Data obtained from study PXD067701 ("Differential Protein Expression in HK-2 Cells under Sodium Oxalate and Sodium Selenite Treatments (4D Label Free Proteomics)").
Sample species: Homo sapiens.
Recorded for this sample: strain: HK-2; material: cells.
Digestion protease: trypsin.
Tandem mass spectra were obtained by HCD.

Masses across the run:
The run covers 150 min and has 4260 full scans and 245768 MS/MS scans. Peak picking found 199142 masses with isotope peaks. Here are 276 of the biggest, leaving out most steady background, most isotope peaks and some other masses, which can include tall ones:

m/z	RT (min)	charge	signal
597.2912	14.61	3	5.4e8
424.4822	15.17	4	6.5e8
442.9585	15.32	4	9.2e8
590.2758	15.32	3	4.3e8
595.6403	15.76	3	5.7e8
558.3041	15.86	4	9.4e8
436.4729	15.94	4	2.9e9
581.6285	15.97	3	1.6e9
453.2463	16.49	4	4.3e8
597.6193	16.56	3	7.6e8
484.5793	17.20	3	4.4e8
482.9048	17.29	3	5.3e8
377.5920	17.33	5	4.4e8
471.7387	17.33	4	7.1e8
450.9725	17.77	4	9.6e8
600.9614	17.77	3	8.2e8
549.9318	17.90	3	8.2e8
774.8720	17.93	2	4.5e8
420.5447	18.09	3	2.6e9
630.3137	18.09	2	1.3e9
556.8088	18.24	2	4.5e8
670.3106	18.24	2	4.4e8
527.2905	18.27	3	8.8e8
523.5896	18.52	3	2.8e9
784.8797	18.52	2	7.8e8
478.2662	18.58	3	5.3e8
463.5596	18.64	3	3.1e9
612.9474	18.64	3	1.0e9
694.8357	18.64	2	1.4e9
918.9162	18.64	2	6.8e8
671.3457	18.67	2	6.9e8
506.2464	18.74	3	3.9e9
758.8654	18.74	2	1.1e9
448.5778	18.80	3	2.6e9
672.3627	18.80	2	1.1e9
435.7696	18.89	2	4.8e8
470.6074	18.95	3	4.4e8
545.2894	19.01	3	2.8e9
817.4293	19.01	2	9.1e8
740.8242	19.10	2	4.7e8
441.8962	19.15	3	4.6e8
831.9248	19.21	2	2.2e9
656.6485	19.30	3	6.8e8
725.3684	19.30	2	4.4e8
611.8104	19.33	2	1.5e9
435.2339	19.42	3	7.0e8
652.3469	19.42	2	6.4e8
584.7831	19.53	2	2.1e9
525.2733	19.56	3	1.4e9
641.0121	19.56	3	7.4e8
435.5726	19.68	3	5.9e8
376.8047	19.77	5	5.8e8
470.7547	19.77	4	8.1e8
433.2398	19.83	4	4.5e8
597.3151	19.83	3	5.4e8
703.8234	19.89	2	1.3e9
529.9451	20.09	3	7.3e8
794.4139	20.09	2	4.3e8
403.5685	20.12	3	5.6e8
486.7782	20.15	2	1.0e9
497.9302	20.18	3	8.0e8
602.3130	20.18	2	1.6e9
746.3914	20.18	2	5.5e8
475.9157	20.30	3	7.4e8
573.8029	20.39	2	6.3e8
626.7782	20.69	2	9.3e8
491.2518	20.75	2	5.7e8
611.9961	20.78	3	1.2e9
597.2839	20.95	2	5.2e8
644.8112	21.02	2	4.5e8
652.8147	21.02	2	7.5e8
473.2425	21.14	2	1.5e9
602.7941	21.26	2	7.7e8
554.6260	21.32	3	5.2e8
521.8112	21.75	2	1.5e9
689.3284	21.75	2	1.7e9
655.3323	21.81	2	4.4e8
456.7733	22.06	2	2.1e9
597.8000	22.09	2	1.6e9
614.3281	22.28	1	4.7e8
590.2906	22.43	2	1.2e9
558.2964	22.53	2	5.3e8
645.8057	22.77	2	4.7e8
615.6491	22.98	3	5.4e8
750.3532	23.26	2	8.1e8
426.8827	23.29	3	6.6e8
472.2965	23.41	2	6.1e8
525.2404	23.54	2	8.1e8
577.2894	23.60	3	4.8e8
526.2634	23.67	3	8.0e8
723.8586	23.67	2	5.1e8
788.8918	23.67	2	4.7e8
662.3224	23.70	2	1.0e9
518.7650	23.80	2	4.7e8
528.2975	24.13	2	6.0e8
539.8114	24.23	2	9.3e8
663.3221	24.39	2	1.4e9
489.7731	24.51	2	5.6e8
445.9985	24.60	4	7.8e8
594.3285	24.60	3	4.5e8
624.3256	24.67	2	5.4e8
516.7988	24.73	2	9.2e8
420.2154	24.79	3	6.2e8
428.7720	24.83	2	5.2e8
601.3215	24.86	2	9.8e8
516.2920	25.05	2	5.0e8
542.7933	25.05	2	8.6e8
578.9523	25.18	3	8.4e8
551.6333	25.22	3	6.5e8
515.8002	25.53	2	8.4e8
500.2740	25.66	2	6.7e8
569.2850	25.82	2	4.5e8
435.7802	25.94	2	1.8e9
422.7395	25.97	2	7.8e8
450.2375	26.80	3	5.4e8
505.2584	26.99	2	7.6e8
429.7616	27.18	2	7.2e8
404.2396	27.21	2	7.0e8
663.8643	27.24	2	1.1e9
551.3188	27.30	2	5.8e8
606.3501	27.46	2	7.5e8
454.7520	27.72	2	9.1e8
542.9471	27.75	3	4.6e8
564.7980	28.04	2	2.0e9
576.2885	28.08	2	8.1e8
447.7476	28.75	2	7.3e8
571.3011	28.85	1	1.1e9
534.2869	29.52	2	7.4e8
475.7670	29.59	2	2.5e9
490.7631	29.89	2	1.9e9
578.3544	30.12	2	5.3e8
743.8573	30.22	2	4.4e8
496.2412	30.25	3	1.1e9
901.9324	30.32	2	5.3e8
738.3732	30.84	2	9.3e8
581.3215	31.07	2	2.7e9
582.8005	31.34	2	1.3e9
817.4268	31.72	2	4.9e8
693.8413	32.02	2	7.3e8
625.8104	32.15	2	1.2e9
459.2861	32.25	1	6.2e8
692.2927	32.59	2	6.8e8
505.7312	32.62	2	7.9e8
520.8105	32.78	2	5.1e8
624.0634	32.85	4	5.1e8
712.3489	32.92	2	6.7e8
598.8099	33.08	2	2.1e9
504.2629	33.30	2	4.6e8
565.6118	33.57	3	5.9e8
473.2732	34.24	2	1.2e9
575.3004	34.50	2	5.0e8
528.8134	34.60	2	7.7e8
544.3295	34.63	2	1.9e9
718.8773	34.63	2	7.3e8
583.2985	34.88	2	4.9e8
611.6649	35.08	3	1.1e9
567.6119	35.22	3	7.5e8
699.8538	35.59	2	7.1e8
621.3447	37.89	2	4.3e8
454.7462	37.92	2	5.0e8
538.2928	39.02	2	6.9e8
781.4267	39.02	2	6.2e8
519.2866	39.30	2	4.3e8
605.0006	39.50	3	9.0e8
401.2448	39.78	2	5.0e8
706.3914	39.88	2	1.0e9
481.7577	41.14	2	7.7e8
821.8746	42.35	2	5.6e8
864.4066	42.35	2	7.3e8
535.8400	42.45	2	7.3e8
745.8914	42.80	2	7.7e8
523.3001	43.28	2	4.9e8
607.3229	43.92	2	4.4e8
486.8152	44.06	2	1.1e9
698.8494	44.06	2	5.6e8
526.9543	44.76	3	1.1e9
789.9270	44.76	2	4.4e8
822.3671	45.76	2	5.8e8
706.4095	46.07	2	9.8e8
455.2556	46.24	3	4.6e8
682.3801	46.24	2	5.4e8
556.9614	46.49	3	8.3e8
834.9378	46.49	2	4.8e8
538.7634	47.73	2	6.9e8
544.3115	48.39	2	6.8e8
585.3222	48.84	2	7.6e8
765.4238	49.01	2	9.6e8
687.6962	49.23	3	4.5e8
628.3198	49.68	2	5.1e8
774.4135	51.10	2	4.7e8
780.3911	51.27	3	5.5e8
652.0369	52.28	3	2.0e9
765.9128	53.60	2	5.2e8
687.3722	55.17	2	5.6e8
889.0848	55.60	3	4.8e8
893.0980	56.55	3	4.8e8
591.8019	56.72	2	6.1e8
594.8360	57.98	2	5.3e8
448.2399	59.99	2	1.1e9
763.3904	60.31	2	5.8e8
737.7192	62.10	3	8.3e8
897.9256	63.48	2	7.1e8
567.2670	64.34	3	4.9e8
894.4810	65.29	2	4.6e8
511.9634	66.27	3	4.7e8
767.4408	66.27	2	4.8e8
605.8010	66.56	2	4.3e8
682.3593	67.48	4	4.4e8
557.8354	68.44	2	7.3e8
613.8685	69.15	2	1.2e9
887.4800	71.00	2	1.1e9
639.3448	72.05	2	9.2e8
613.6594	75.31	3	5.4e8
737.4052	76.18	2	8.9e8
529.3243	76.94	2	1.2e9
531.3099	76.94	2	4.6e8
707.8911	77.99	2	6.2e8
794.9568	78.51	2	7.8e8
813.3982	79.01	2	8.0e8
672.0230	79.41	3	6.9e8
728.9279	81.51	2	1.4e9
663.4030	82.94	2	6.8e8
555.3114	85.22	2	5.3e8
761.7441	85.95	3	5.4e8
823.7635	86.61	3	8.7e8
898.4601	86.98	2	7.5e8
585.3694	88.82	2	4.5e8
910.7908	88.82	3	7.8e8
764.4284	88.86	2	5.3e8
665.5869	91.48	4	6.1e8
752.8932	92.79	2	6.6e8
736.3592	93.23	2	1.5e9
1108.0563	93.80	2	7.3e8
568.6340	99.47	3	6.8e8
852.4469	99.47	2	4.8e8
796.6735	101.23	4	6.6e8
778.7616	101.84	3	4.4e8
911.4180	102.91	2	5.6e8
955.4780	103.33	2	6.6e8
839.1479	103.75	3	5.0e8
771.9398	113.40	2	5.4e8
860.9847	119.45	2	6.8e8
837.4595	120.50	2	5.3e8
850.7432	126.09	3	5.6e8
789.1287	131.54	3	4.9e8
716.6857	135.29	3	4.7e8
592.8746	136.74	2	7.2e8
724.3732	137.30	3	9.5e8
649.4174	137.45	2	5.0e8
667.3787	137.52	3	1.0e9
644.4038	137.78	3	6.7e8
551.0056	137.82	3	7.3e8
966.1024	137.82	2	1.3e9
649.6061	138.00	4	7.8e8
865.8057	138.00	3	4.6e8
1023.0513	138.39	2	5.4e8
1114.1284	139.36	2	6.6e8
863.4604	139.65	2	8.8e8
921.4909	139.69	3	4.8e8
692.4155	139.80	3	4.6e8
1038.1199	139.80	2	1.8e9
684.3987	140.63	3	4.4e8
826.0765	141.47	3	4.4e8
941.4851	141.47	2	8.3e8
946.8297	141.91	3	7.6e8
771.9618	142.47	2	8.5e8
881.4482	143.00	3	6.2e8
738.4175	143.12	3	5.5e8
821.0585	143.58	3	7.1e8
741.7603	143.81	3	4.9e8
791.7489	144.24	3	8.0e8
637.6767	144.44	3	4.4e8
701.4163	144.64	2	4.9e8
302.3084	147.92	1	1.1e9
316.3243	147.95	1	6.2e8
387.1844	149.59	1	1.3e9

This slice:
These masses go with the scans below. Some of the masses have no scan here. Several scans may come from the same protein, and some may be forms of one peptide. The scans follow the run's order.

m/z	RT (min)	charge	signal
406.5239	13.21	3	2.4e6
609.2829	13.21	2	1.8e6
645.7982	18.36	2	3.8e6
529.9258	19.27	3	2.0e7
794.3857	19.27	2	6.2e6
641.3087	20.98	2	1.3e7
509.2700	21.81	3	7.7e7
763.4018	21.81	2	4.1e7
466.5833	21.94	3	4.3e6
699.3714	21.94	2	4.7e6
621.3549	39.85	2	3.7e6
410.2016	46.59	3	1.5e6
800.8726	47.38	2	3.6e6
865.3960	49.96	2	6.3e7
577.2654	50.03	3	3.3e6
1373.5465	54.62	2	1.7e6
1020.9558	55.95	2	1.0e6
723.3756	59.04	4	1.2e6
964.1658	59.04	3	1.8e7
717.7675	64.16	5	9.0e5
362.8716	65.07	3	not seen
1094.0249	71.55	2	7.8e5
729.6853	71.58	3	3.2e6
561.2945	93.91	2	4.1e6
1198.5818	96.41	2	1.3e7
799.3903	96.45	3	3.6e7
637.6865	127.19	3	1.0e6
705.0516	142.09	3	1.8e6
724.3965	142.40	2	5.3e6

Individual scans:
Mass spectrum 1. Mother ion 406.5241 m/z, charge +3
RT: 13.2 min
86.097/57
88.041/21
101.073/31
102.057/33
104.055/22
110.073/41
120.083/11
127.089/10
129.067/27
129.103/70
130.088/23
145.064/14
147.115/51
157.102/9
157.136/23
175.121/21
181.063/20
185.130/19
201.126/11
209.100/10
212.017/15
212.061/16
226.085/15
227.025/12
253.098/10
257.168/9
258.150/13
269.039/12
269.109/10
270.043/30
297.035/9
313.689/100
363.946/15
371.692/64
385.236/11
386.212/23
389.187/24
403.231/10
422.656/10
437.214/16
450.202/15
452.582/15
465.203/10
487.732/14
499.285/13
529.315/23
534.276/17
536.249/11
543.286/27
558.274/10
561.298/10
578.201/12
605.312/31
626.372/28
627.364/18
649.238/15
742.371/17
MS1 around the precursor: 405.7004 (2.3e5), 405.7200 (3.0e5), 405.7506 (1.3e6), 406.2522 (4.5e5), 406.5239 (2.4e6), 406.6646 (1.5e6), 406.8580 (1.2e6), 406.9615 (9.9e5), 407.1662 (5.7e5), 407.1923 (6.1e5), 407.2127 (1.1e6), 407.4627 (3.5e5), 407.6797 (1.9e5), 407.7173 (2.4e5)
Leading candidate: ENTMHAMQQK
Estimated probability: 0.99
Other candidates: n/a
Ion assignments: 129.103 y1-H2O, 371.692 y6++, 147.115 y1, 110.073 immonium H, 102.057 a1, 101.073 immonium Q, 605.312 y5, 386.212 y3-NH3, 130.088 y1-NH3, 104.055 immonium M, 534.276 y4, 742.371 y6, 437.214 y7++, 226.085 b2-H2O, 487.732 y8++, 258.150 y2-NH3, 536.249 y9-NH3++, 403.231 y3

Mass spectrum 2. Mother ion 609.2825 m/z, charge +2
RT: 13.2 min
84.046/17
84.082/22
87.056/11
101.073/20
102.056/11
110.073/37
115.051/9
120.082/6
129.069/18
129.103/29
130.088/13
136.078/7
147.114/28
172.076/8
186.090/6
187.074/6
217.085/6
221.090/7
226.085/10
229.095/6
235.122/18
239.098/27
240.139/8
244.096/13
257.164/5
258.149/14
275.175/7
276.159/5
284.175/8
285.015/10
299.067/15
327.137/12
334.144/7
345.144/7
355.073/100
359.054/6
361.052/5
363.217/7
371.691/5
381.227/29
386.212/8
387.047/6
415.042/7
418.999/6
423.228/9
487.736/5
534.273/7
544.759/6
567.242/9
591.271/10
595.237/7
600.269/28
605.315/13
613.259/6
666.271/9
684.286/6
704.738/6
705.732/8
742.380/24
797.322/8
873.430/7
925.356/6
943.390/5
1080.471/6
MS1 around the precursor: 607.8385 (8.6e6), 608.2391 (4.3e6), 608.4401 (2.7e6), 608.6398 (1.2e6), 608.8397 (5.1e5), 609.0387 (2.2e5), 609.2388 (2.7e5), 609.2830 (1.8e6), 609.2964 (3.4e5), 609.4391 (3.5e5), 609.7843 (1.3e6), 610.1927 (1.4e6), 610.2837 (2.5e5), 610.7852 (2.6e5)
The same neutral mass as scan 1, in a different charge state and at about the same time. The peaks in common include that scan's y1, y4, y5, y6, y6++ and y8++.
Leading candidate: ENTMHAMQQK
Estimated probability: 0.99
Other candidates: n/a
Ion assignments: 110.073 immonium H, 129.103 y1-H2O, 600.269 p-H2O++, 147.114 y1, 742.380 y6, 84.082 immonium K-NH3, 101.073 immonium Q, 84.046 immonium E-H2O, 258.149 y2-NH3, 605.315 y5, 130.088 y1-NH3, 244.096 b2, 327.137 b3-H2O, 102.056 a1, 87.056 immonium N, 226.085 b2-H2O, 666.271 b6-H2O, 797.322 b7-H2O, 386.212 y3-NH3, 345.144 b3, 275.175 y2, 595.237 b5-H2O, 534.273 y4, 684.286 b6, 544.759 y9++, 257.164 y2-H2O, 371.691 y6++, 943.390 b8, 487.736 y8++

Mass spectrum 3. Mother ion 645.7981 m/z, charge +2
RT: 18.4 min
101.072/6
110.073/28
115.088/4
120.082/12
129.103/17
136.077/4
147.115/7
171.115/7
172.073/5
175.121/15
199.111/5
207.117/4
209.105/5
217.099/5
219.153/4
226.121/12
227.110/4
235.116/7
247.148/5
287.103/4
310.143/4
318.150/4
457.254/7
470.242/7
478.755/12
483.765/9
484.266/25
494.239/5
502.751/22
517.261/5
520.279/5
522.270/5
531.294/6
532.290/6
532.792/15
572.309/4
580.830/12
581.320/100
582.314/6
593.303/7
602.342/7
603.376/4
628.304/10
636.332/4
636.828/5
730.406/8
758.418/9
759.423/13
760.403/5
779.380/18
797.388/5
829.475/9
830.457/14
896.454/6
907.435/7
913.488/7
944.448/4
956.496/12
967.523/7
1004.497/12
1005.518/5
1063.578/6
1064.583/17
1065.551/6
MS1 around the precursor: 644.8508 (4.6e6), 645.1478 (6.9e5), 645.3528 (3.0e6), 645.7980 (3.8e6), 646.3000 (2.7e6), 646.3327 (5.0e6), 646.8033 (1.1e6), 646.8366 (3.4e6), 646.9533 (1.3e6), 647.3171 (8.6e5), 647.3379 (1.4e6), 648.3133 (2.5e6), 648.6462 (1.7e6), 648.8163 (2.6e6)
Leading candidate: GNDPQGEAEFAR
Estimated probability: 0.99
Other candidates: n/a
Ion assignments: 502.751 y9++, 779.380 y7, 175.121 y1, 1004.497 y9, 120.082 immonium F, 593.303 y5, 907.435 y8, 101.072 immonium Q, 522.270 y4, 172.073 b2, 494.239 y9-NH3++, 287.103 b3

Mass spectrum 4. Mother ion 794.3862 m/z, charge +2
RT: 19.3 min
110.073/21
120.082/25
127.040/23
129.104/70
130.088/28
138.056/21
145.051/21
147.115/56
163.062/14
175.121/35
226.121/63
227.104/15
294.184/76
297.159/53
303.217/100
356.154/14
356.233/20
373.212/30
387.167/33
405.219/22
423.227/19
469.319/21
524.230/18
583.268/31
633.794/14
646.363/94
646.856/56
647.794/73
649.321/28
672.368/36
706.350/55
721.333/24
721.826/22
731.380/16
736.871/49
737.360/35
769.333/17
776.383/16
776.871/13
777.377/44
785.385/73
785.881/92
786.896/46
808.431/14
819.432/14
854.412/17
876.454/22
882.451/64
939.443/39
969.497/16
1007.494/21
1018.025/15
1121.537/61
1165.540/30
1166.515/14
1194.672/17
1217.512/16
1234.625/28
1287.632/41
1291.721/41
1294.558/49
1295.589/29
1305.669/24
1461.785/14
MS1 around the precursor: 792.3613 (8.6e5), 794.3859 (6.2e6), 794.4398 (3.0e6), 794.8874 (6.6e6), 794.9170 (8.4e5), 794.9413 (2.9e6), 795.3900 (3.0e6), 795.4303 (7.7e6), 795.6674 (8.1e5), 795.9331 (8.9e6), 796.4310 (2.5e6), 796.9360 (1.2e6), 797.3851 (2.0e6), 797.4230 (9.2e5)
Leading candidate: DRDHSGTLGPEEFK
Estimated probability: 0.99
Other candidates: n/a
Ion assignments: 785.881 p-NH3++, 294.184 y2, 785.385 p-H2O++, 647.794 b12++, 129.104 y1-H2O, 147.115 y1, 706.350 y6, 736.871 y13++, 1294.558 b12, 939.443 b9, 387.167 b3, 583.268 b11++, 1165.540 b11, 130.088 y1-NH3, 649.321 y5, 120.082 immonium F, 721.333 b13++, 405.219 y3-H2O, 110.073 immonium H, 423.227 y3, 524.230 b4, 769.333 b7, 819.432 y7

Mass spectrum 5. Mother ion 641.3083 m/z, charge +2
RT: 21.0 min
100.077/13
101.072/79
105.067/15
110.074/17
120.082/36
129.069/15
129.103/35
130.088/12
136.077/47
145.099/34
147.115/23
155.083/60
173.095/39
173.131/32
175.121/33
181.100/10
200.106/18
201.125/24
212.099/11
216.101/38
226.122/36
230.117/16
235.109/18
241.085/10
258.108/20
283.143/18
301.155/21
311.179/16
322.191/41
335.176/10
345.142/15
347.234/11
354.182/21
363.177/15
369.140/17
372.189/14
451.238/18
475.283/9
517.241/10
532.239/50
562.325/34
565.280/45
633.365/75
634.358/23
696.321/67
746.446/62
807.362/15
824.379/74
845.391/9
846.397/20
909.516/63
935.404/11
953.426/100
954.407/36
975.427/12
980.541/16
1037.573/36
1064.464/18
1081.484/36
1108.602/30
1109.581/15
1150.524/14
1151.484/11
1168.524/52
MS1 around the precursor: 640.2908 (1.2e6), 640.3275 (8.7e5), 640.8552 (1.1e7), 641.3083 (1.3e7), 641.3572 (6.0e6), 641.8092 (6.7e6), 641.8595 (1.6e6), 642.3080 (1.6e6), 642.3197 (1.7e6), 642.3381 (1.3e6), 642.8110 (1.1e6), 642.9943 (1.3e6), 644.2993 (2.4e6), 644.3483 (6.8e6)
Leading candidate: ISQEQMNEFR
Estimated probability: 0.99
Other candidates: n/a
Ion assignments: 953.426 y7, 101.072 immonium Q, 824.379 y6, 696.321 y5, 1168.524 y9, 532.239 y8-H2O++, 565.280 y4, 322.191 y2, 1081.484 y8, 120.082 immonium F, 175.121 y1, 173.131 a2, 201.125 b2, 451.238 y3, 1064.464 y8-NH3, 311.179 b3-H2O, 345.142 internal SQE, 807.362 y6-NH3, 1151.484 y9-NH3

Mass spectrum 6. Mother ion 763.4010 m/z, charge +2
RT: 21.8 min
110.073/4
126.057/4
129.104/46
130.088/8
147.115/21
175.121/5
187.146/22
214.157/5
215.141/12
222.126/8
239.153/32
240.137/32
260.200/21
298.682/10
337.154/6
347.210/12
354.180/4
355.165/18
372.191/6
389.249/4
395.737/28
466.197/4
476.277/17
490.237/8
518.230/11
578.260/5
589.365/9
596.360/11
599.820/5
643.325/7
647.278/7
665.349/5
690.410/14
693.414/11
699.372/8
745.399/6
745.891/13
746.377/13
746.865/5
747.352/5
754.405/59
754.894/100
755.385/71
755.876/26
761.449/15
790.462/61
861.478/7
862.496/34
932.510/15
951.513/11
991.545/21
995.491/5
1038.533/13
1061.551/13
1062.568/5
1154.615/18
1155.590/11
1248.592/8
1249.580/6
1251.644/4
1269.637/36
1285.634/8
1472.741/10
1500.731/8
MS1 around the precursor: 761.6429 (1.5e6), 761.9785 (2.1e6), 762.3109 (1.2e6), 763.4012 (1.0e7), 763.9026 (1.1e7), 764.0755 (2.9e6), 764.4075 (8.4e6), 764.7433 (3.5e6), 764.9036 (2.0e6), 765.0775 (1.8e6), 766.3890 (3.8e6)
Leading candidate: QKDYETATLSEIK
Estimated probability: 0.99
Other candidates: n/a
Ion assignments: 754.894 p-NH3++, 754.405 p-H2O++, 129.104 y1-H2O, 1269.637 y11, 862.496 y8, 240.137 b2-NH3, 239.153 b2-H2O, 991.545 y9, 260.200 y2, 147.115 y1, 355.165 b3-NH3, 1154.615 y10, 476.277 y4, 761.449 y7, 690.410 y6, 518.230 b4-NH3, 589.365 y5, 130.088 y1-NH3, 699.372 y12++, 1248.592 b11-H2O, 647.278 b5-NH3, 372.191 b3, 1249.580 b11-NH3, 354.180 b3-H2O, 389.249 y3

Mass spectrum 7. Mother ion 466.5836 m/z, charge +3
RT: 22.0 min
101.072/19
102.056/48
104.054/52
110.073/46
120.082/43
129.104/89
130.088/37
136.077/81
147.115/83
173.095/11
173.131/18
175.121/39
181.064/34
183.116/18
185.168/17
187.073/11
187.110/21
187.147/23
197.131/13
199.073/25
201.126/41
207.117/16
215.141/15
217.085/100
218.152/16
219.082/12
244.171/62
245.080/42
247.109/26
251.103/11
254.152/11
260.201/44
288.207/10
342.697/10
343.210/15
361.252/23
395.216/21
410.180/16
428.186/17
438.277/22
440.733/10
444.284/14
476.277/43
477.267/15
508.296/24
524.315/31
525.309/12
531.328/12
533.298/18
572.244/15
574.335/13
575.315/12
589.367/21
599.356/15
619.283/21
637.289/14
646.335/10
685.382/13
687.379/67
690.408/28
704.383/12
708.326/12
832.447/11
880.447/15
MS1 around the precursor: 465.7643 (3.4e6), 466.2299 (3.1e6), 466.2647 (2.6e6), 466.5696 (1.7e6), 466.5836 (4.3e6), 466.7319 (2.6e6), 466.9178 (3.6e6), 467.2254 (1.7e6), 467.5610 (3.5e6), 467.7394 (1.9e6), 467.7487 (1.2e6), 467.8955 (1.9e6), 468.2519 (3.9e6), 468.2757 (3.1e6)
Compared with scan 6, the neutral mass is about 128.06 Da lighter. Shared peaks include that scan's y1, y2, y4, y5 and y6.
Leading candidate: KDYETATLSEIK
Estimated probability: 0.99
Other candidates: n/a
Ion assignments: 129.104 y1-H2O, 147.115 y1, 136.077 immonium Y, 102.056 immonium E, 260.201 y2, 476.277 y4, 130.088 y1-NH3, 690.408 y6, 619.283 b5-H2O, 589.367 y5, 637.289 b5, 708.326 b6

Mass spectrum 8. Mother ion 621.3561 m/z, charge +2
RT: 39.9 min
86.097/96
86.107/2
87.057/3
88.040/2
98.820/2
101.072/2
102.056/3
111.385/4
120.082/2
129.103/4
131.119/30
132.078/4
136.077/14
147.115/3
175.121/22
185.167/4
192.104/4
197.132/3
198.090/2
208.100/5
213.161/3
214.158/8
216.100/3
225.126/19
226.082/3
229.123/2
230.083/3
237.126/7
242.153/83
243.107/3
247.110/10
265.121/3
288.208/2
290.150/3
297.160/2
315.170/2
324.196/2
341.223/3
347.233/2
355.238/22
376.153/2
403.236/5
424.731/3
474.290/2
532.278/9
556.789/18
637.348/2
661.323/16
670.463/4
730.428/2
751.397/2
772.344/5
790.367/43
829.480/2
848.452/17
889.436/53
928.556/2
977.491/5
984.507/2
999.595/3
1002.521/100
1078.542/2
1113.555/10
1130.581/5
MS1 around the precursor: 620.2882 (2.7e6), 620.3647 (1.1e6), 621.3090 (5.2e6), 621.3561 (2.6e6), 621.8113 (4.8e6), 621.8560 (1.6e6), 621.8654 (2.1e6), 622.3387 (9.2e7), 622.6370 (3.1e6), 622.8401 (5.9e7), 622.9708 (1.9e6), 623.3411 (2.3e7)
Leading candidate: none found

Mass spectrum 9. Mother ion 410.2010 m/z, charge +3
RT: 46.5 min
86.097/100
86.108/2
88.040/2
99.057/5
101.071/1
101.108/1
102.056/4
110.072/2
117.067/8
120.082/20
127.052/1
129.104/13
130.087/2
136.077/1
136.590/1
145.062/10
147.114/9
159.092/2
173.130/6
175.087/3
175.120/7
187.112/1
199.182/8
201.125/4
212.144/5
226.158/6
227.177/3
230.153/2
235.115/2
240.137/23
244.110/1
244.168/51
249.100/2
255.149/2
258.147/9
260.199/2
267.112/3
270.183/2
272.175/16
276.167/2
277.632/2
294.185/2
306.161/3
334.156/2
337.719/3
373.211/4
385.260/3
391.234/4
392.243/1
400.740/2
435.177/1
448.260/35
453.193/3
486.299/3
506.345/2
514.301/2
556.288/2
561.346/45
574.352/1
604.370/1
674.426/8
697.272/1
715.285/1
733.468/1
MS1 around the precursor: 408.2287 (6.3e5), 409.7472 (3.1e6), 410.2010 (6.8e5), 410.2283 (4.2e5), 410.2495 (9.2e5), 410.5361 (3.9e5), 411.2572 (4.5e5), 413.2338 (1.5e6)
Leading candidate: EHWFDELPR
Estimated probability: 0.95
Other candidates: n/a
Ion assignments: 86.097 immonium L/I, 120.082 immonium F, 272.175 y2, 175.120 y1, 102.056 a1, 267.112 b2, 385.260 y3, 306.161 y5-H2O++, 453.193 b3, 255.149 y2-NH3, 110.072 immonium H, 514.301 y4, 249.100 b2-H2O, 88.040 immonium D, 159.092 immonium W, 136.590 y2++, 715.285 b5, 435.177 b3-H2O, 697.272 b5-H2O

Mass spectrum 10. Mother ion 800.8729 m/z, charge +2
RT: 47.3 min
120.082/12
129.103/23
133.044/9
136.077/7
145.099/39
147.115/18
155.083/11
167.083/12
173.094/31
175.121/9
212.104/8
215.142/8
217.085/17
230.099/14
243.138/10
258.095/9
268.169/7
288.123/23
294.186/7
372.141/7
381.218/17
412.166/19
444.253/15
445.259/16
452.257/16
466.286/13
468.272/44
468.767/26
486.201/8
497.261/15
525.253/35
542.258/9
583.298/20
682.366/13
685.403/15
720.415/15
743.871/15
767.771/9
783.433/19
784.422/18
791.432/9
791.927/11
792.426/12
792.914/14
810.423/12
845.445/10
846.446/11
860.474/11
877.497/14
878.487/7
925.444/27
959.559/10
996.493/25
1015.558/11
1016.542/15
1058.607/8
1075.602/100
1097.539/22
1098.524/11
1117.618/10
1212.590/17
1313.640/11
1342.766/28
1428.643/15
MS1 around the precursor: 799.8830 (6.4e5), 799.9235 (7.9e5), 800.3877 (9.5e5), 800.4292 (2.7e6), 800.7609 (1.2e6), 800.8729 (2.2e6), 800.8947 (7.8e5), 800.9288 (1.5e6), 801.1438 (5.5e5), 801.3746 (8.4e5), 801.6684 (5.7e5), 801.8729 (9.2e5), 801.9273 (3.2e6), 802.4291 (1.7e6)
Leading candidate: TADTDTADQVMASFK
Estimated probability: 0.99
Other candidates: n/a
Ion assignments: 145.099 a2, 173.094 b2, 925.444 y8, 996.493 y9, 129.103 y1-H2O, 288.123 b3, 1097.539 y10, 583.298 y5, 147.115 y1, 381.218 y3, 1212.590 y11, 452.257 y4, 1428.643 y13, 682.366 y6, 120.082 immonium F, 810.423 y7, 792.426 y7-H2O, 1313.640 y12, 155.083 b2-H2O, 294.186 y2

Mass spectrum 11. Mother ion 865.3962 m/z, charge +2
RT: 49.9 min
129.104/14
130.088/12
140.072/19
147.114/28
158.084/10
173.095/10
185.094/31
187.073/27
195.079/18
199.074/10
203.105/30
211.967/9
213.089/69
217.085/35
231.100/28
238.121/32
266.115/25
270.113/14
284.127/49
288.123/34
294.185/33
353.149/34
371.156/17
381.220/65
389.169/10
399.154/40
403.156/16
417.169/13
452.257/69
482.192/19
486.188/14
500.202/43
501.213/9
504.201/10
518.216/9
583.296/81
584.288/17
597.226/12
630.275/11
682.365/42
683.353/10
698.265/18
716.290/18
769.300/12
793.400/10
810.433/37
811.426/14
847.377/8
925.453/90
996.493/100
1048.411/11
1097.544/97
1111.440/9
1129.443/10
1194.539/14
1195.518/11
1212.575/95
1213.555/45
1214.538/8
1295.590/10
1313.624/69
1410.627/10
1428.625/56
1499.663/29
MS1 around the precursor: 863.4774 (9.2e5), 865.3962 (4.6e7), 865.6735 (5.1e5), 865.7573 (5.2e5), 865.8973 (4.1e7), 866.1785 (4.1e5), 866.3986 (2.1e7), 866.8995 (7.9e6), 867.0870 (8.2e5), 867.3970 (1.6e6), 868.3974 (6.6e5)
Compared with scan 10, the neutral mass is about 129.05 Da heavier. Recurring here: scan 10's y6, y7, y8, y9, y10, y11, y12 and y13. Moved by the same mass: that scan's b3 to 417.169 (b4 here).
Leading candidate: ETADTDTADQVMASFK
Estimated probability: 0.99
Other candidates: n/a
Ion assignments: 996.493 y9, 1097.544 y10, 1212.575 y11, 925.453 y8, 583.296 y5, 213.089 b2-H2O, 1313.624 y12, 452.257 y4, 381.220 y3, 1428.625 y13, 284.127 b3-H2O, 500.202 b5-H2O, 682.365 y6, 399.154 b4-H2O, 810.433 y7, 217.085 internal DT, 288.123 internal TAD, 294.185 y2, 203.105 a2, 1499.663 y14, 231.100 b2, 147.114 y1, 187.073 internal AD, 716.290 b7-H2O, 270.113 internal TAD-H2O, 129.104 y1-H2O, 1194.539 y11-H2O, 417.169 b4, 130.088 y1-NH3, 1048.411 b10, 199.074 internal DT-H2O, 173.095 internal TA, 793.400 y7-NH3, 389.169 a4, 1295.590 y12-H2O, 1410.627 y13-H2O, 518.216 b5

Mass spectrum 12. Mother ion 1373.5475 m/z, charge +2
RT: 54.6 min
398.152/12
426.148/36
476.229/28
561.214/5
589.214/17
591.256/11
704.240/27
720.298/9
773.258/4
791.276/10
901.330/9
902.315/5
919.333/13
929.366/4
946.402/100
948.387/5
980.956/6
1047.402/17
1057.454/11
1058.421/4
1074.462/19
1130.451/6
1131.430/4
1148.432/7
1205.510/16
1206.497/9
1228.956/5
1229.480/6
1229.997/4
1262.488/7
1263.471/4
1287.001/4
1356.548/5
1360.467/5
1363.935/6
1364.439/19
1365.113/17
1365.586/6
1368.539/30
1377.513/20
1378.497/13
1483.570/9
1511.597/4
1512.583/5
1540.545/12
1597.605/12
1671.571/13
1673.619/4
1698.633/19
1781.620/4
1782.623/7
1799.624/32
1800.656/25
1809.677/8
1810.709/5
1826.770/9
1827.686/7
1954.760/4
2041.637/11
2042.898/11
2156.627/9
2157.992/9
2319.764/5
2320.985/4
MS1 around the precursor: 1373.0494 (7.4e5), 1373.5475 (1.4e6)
Leading candidate: [+43.0058]-MDHYDSQQTNDYMQPEEDWDR
Estimated probability: 0.50
Other candidates: n/a
Ion assignments: 946.402 y7, 1368.539 y10, 476.229 y3, 1800.656 b14, 1074.462 y8, 1205.510 y9, 1378.497 b11, 1597.605 y12, 591.256 y4, 720.298 y5, 1483.570 y11, 1809.677 y14-NH3, 1782.623 b14-H2O, 1228.956 b19++, 902.315 b7-H2O, 1360.467 b11-H2O, 929.366 y7-NH3, 1954.760 y15, 1131.430 b9-H2O, 1263.471 b10

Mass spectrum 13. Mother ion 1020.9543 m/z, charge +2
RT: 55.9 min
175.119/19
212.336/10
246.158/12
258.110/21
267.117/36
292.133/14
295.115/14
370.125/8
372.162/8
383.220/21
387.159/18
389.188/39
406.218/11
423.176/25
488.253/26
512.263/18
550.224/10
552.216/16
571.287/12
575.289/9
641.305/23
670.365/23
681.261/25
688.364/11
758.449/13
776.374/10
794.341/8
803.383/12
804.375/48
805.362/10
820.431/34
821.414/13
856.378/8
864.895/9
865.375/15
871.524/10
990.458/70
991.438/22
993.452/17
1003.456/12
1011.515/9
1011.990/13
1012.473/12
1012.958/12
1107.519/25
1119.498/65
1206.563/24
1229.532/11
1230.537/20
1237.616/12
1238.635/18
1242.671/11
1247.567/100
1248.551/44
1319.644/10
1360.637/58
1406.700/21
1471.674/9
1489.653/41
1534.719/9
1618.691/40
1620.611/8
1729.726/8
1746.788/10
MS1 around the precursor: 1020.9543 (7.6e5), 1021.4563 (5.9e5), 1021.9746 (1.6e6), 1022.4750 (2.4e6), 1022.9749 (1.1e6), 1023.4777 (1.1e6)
Leading candidate: MYQEEIQEWYEEHAR
Estimated probability: 0.99
Other candidates: n/a
Ion assignments: 1247.567 y9, 990.458 y7, 1119.498 y8, 1360.637 y10, 804.375 y6, 1489.653 y11, 1618.691 y12, 267.117 a2, 423.176 b3, 681.261 b5, 641.305 y5, 383.220 y3, 258.110 internal QE, 1230.537 y9-NH3, 175.119 y1, 512.263 y4, 552.216 b4, 865.375 y13-NH3++, 295.115 b2, 292.133 internal YQ, 246.158 y2, 1229.532 y9-H2O, 1746.788 y13, 864.895 y13-H2O++, 1471.674 y11-H2O, 794.341 b6, 1729.726 y13-NH3

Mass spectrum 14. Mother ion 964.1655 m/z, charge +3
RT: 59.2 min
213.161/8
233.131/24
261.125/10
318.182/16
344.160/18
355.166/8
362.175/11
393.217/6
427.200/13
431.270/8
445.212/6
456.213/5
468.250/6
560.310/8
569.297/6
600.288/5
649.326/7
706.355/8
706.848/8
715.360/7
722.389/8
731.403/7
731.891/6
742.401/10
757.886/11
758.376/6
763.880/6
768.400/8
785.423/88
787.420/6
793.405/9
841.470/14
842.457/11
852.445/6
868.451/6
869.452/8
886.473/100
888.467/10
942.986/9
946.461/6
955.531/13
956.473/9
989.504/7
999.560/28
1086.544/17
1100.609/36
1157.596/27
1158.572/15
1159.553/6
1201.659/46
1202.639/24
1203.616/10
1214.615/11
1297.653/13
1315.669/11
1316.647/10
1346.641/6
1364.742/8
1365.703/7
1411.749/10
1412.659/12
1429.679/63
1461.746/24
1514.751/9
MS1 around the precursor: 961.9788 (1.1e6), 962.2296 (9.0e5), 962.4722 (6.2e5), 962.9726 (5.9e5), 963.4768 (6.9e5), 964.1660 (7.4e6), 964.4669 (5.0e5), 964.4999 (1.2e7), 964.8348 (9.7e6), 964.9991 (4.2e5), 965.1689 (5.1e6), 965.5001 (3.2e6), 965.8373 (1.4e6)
Leading candidate: IVQTYHVNMAGTNPYTTITPQEINGK
Estimated probability: 0.99
Other candidates: n/a
Ion assignments: 886.473 y8, 785.423 y7, 1429.679 b13, 1201.659 y11, 1100.609 y10, 999.560 y9, 1157.596 b10, 233.131 internal PY-CO, 1461.746 y13, 344.160 internal AGTN, 1086.544 b9, 318.182 y3, 841.470 b7, 1297.653 b12-H2O, 1412.659 b13-NH3, 1214.615 b11, 362.175 internal PYT, 1315.669 b12, 261.125 internal PY, 742.401 b6, 768.400 y7-NH3, 560.310 y5, 706.355 b13-H2O++, 706.848 b13-NH3++, 869.452 y8-NH3, 431.270 y4, 1364.742 y12, 722.389 y13-H2O++, 213.161 b2, 355.166 internal PQE, 731.403 y13++, 649.326 b12-H2O++, 715.360 b13++, 763.880 b14++, 468.250 internal PQEI, 868.451 y8-H2O, 946.461 b17++, 393.217 y7++, 456.213 internal TPQE

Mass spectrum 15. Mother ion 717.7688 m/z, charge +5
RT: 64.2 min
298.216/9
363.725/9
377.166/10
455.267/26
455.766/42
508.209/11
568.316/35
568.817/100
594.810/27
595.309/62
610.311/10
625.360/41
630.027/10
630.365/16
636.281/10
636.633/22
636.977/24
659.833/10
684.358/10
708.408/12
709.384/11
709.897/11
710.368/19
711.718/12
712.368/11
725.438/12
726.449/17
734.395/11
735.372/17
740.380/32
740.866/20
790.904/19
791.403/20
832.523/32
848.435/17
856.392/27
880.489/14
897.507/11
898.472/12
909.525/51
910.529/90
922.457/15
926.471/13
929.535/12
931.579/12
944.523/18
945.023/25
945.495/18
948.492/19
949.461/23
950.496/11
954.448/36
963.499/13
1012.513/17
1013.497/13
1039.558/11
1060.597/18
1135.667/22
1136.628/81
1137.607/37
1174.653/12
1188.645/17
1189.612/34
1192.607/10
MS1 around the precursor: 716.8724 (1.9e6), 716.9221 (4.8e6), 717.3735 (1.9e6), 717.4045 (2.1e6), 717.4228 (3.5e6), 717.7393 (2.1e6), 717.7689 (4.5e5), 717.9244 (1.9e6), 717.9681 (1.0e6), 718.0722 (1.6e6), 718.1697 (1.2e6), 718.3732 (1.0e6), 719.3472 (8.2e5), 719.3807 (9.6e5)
Leading candidate: IVQTYHVNMAGTNPYTTITPQEIN[+0.9840]GKWDHVR
Estimated probability: 0.30
Other candidates: n/a
Ion assignments: 740.380 y12++, 791.403 y13++ 13C, 948.492 y16++, 790.904 y13++, 1012.513 y8

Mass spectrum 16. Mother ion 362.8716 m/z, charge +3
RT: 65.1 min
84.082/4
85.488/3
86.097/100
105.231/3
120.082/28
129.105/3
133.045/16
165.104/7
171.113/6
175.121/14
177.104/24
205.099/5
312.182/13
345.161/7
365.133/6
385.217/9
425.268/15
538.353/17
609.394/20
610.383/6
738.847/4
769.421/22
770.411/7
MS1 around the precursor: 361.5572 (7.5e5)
Leading candidate: LGFC[+57.0215]ALIHR
Estimated probability: 0.99
Other candidates: n/a
Ion assignments: 86.097 immonium L/I, 120.082 immonium F, 177.104 internal GF-CO, 769.421 y6, 609.394 y5, 538.353 y4, 133.045 immonium C(cam), 425.268 y3, 175.121 y1, 312.182 y2, 385.217 y6++, 345.161 internal C[+57.0215]AL, 365.133 internal GFC[+57.0215], 171.113 b2, 205.099 internal GF

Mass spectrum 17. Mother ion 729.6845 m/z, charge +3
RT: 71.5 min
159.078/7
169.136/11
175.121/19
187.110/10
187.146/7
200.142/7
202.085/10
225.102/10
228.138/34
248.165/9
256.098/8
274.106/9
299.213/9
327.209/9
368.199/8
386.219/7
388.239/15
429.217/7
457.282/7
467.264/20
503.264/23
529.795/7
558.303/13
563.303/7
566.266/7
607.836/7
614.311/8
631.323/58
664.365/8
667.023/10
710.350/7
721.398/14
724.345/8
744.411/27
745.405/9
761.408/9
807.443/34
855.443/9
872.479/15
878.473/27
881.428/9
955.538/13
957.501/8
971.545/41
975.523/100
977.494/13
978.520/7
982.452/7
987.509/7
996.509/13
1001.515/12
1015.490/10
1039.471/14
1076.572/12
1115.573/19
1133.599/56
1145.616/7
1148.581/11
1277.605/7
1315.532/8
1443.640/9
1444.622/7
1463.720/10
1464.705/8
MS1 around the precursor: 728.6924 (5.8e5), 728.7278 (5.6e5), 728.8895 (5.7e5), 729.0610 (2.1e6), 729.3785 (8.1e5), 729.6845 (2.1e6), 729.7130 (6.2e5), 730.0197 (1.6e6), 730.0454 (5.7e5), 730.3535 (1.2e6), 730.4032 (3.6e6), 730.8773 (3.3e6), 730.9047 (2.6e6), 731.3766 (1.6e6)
Leading candidate: GTDVDVHWEFEQIQDNVR
Estimated probability: 0.99
Other candidates: n/a
Ion assignments: 631.323 y5, 744.411 y6, 503.264 y4, 175.121 y1, 872.479 y7, 388.239 y3, 1039.471 b9, 1001.515 y8, 1148.581 y9, 1463.720 y11, 274.106 b3, 1443.640 b12, 855.443 y7-NH3, 256.098 b3-H2O, 159.078 b2
Probable second peptide in the scan: GGLVGTPAPFSIDTK/2 at m/z 730.40, with 228.138 b3, 248.165 y2, 327.209 b4, 878.473 y8, 975.523 y9, 1076.572 y10, 1133.599 y11

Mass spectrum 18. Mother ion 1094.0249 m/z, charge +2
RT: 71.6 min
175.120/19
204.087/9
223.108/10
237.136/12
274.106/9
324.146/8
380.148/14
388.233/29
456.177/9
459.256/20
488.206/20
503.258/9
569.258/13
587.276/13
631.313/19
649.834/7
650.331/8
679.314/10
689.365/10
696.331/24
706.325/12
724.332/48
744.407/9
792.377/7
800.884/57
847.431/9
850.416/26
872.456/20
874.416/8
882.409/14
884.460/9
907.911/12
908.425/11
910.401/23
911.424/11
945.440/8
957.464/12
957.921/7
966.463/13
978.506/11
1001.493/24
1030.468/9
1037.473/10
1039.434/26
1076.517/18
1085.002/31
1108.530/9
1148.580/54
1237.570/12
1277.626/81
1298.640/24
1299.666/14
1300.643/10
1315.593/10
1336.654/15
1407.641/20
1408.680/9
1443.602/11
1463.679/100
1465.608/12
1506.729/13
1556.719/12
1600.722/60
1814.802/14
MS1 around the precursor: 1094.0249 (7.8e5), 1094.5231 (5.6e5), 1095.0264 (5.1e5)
The same neutral mass as scan 17, in a different charge state and at about the same time. The peaks in common include that scan's b3, y1, y3, y4, y5, y6, y8 and y9.
Leading candidate: GTDVDVHWEFEQIQDNVR
Estimated probability: 0.99
Other candidates: n/a
Ion assignments: 1463.679 y11, 1277.626 y10, 1600.722 y12, 800.884 y12++, 1148.580 y9, 724.332 b7, 1085.002 p-H2O++, 388.233 y3, 850.416 y13++, 1039.434 b9, 1001.493 y8, 696.331 a7, 910.401 b8, 488.206 b5, 872.456 y7, 631.313 y5, 175.120 y1, 882.409 a8, 587.276 b6, 569.258 b6-H2O, 237.136 internal VH, 957.464 y15++, 1556.719 b13, 907.911 y14++, 706.325 b7-H2O, 1443.602 b12, 744.407 y6, 274.106 b3, 503.258 y4, 324.146 internal HW, 792.377 y12-NH3++

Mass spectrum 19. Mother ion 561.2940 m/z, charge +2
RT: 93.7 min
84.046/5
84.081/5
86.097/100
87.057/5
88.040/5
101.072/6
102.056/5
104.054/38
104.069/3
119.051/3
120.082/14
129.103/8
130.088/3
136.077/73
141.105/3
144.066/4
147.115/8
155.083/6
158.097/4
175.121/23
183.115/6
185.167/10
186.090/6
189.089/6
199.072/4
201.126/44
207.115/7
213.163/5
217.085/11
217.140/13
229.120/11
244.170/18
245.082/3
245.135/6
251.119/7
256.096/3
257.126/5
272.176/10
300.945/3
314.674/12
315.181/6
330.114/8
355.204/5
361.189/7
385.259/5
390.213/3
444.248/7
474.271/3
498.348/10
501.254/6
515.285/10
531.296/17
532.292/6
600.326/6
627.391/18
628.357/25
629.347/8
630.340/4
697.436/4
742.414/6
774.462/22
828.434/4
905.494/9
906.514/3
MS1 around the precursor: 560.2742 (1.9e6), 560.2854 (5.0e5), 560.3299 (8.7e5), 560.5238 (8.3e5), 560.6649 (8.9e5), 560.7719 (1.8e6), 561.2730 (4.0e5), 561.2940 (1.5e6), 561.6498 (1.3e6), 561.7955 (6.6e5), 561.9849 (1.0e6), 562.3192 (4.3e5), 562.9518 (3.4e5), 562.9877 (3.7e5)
Leading candidate: DTMFELLPR
Estimated probability: 0.99
Other candidates: n/a
Ion assignments: 86.097 immonium L/I, 104.054 immonium M, 175.121 y1, 774.462 y6, 627.391 y5, 120.082 immonium F, 217.085 b2, 498.348 y4, 272.176 y2, 330.114 b3-H2O, 444.248 y7-H2O++, 189.089 a2, 385.259 y3, 84.046 immonium E-H2O, 88.040 a1, 102.056 immonium E, 158.097 y1-NH3, 199.072 b2-H2O

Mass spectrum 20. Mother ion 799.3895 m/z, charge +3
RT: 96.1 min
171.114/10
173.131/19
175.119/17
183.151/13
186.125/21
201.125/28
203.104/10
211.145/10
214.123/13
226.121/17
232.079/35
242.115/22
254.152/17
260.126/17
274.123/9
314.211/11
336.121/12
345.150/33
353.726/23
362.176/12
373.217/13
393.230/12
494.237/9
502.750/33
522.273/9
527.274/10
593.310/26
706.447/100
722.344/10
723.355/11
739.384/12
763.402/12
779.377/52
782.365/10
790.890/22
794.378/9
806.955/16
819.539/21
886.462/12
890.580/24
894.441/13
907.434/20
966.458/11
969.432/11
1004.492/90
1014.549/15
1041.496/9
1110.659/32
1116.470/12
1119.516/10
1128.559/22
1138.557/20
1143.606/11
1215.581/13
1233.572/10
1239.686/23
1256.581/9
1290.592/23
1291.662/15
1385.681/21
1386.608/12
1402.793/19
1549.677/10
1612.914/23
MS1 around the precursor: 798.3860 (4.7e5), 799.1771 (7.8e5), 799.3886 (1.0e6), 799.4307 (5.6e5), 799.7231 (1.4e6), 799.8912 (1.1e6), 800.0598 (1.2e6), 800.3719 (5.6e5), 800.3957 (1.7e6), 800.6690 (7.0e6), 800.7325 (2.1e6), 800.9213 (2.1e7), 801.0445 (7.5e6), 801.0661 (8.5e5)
Compared with scan 3, this peptide measures about 1105.57 Da heavier. Shared peaks include scan 3's y1, y4, y5, y7, y8, y9 and y9++.
Leading candidate: AC[+57.0215]LISLGYDIGNDPQGEAEFAR
Estimated probability: 0.99
Other candidates: n/a
Ion assignments: 1004.492 y9, 779.377 y7, 232.079 b2, 502.750 y9++, 593.310 y5, 1290.592 y12, 1385.681 y13-H2O, 907.434 y8, 175.119 y1, 336.121 internal GYD, 393.230 y3, 314.211 internal LIS, 527.274 b5-H2O, 1119.516 y10, 1233.572 y11, 722.344 y6, 522.273 y4, 494.237 y9-NH3++

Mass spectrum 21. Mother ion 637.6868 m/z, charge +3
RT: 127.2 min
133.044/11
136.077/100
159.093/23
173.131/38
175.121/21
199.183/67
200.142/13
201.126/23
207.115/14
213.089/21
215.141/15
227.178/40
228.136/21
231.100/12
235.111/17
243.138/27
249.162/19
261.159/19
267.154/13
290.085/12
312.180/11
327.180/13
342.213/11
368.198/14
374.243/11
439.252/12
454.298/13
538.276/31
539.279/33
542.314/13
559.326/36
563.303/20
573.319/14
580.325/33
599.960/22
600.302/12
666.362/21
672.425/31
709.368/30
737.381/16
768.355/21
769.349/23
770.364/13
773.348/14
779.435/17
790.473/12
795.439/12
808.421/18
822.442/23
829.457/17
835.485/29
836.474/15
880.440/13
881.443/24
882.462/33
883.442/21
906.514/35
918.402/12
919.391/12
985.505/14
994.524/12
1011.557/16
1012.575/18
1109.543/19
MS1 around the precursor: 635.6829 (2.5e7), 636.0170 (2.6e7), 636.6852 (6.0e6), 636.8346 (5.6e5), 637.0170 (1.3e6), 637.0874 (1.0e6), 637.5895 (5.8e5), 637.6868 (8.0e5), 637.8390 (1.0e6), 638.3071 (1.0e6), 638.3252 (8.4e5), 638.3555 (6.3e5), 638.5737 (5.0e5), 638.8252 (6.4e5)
Leading candidate: LLETIDQLYLEYAK[+43.0058]R
Estimated probability: 0.40
Other candidates: n/a
Ion assignments: 136.077 immonium Y, 199.183 a2, 227.178 b2, 580.325 y4, 709.368 y5, 822.442 y6, 175.121 y1, 563.303 y4-NH3, 985.505 y7, 439.252 b4-H2O, 795.439 b7-H2O

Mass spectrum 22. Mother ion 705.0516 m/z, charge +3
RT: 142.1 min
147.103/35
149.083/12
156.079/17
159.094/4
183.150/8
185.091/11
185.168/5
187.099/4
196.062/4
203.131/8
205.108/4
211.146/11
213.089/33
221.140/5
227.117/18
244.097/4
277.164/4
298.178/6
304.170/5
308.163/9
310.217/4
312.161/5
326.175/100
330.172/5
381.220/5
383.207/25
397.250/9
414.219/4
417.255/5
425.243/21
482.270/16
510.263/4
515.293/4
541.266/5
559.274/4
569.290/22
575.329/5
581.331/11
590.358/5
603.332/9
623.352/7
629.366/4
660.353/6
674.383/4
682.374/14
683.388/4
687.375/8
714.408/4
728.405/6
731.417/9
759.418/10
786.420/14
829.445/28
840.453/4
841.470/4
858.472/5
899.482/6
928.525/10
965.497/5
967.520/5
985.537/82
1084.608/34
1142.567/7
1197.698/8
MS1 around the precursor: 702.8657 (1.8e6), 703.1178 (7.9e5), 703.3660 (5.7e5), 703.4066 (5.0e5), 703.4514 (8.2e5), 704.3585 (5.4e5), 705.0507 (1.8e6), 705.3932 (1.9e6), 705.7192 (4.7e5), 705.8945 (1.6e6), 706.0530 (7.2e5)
Leading candidate: [+43.0058]-TEKLLETIDQLYLEYAK
Estimated probability: 0.25
Other candidates: TEK[+43.0058]LLETIDQLYLEYAK, probability 0.10
These differ only in where the modification sits.
Ion assignments, assuming the first: 786.420 y6, 623.352 y5, 381.220 y3, 858.472 b7, 510.263 y4, 840.453 b7-H2O, 515.293 b4

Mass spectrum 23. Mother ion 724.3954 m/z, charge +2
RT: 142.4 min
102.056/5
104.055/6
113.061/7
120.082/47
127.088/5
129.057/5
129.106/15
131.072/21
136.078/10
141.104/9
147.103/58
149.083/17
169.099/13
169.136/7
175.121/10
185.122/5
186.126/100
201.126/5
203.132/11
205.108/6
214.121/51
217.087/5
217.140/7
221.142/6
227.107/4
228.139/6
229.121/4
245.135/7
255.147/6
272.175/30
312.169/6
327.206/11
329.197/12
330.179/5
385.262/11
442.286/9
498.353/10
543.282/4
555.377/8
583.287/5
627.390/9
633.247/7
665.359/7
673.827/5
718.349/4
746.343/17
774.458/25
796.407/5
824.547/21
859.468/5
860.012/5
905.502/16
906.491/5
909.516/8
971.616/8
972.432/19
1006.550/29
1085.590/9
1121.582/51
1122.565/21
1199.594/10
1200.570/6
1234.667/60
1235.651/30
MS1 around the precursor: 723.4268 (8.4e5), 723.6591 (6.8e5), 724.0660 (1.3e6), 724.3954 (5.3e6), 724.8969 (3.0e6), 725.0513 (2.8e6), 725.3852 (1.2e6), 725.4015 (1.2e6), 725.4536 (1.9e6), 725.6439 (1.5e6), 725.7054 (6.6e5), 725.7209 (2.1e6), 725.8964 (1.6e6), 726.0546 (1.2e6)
Relative to scan 19, the neutral mass is about 326.20 Da heavier. Recurring here: scan 19's y1, y2, y3, y5 and y6. Shifted by that mass: that scan's b2 to 543.282 (b5 here).
Leading candidate: NVLDTMFELLPR
Estimated probability: 0.99
Other candidates: n/a
Ion assignments: 186.126 a2, 1234.667 y10, 214.121 b2, 1121.582 y9, 120.082 immonium F, 272.175 y2, 1006.550 y8, 774.458 y6, 905.502 y7, 327.206 b3, 385.262 y3, 175.121 y1, 627.390 y5, 104.055 immonium M, 255.147 y2-NH3, 102.056 immonium E, 201.126 internal LD-CO, 543.282 b5, 229.121 internal LD

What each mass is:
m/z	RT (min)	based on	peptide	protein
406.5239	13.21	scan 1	ENTMHAMQQK	ACTN1
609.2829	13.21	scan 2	ENTMHAMQQK	ACTN1
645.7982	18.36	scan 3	GNDPQGEAEFAR	ACTN1
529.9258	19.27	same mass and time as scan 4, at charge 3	DRDHSGTLGPEEFK	ACTN1
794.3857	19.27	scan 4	DRDHSGTLGPEEFK	ACTN1
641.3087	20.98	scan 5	ISQEQMNEFR	ACTN1
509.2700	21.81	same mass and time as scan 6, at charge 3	QKDYETATLSEIK	ACTN1
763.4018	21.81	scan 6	QKDYETATLSEIK	ACTN1
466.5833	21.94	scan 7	KDYETATLSEIK	ACTN1
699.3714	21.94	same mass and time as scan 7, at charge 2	KDYETATLSEIK	ACTN1
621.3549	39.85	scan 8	unknown	-
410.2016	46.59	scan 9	EHWFDELPR	TPCN1
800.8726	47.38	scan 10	TADTDTADQVMASFK	ACTN1
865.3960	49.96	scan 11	ETADTDTADQVMASFK	ACTN1
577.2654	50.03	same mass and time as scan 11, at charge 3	ETADTDTADQVMASFK	ACTN1
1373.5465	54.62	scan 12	[+43.0058]-MDHYDSQQTNDYMQPEEDWDR (uncertain)	ACTN1, if the peptide is right
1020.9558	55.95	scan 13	MYQEEIQEWYEEHAR	TPCN1
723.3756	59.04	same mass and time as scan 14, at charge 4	IVQTYHVNMAGTNPYTTITPQEINGK	ACTN1
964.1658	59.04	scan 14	IVQTYHVNMAGTNPYTTITPQEINGK	ACTN1
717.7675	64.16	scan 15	IVQTYHVNMAGTNPYTTITPQEIN[+0.9840]GKWDHVR (only a guess)	ACTN1, if the peptide is right
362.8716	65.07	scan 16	LGFC[+57.0215]ALIHR	ACTN1
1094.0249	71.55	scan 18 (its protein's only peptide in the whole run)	GTDVDVHWEFEQIQDNVR	SLC2A6 (rests on one peptide)
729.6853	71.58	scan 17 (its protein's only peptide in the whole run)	GTDVDVHWEFEQIQDNVR	SLC2A6 (rests on one peptide)
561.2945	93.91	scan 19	DTMFELLPR	TPCN1
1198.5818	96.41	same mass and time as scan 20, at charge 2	AC[+57.0215]LISLGYDIGNDPQGEAEFAR	ACTN1
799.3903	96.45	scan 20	AC[+57.0215]LISLGYDIGNDPQGEAEFAR	ACTN1
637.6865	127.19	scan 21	LLETIDQLYLEYAK[+43.0058]R (only a guess)	ACTN1, if the peptide is right
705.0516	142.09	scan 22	[+43.0058]-TEKLLETIDQLYLEYAK (only a guess)	ACTN1, if the peptide is right
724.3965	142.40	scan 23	NVLDTMFELLPR	TPCN1

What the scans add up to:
- Scans 1, 2, 3, 4, 5, 6, 7, 10, 11, 14, 16 and 20: 11 peptides of Alpha-actinin-1 (ACTN1, P12814). These scans cover residues 177-185, 303-312, 419-431, 578-603, 743-752, 759-794 and 819-834 of its 892 residues. Scans 12, 15, 21 and 22 may belong here too.
- Scans 9, 13, 19 and 23: 4 peptides of Two pore channel protein 1 (TPCN1, Q9ULQ1). These scans cover residues 417-425, 555-566 and 772-786 of its 816 residues.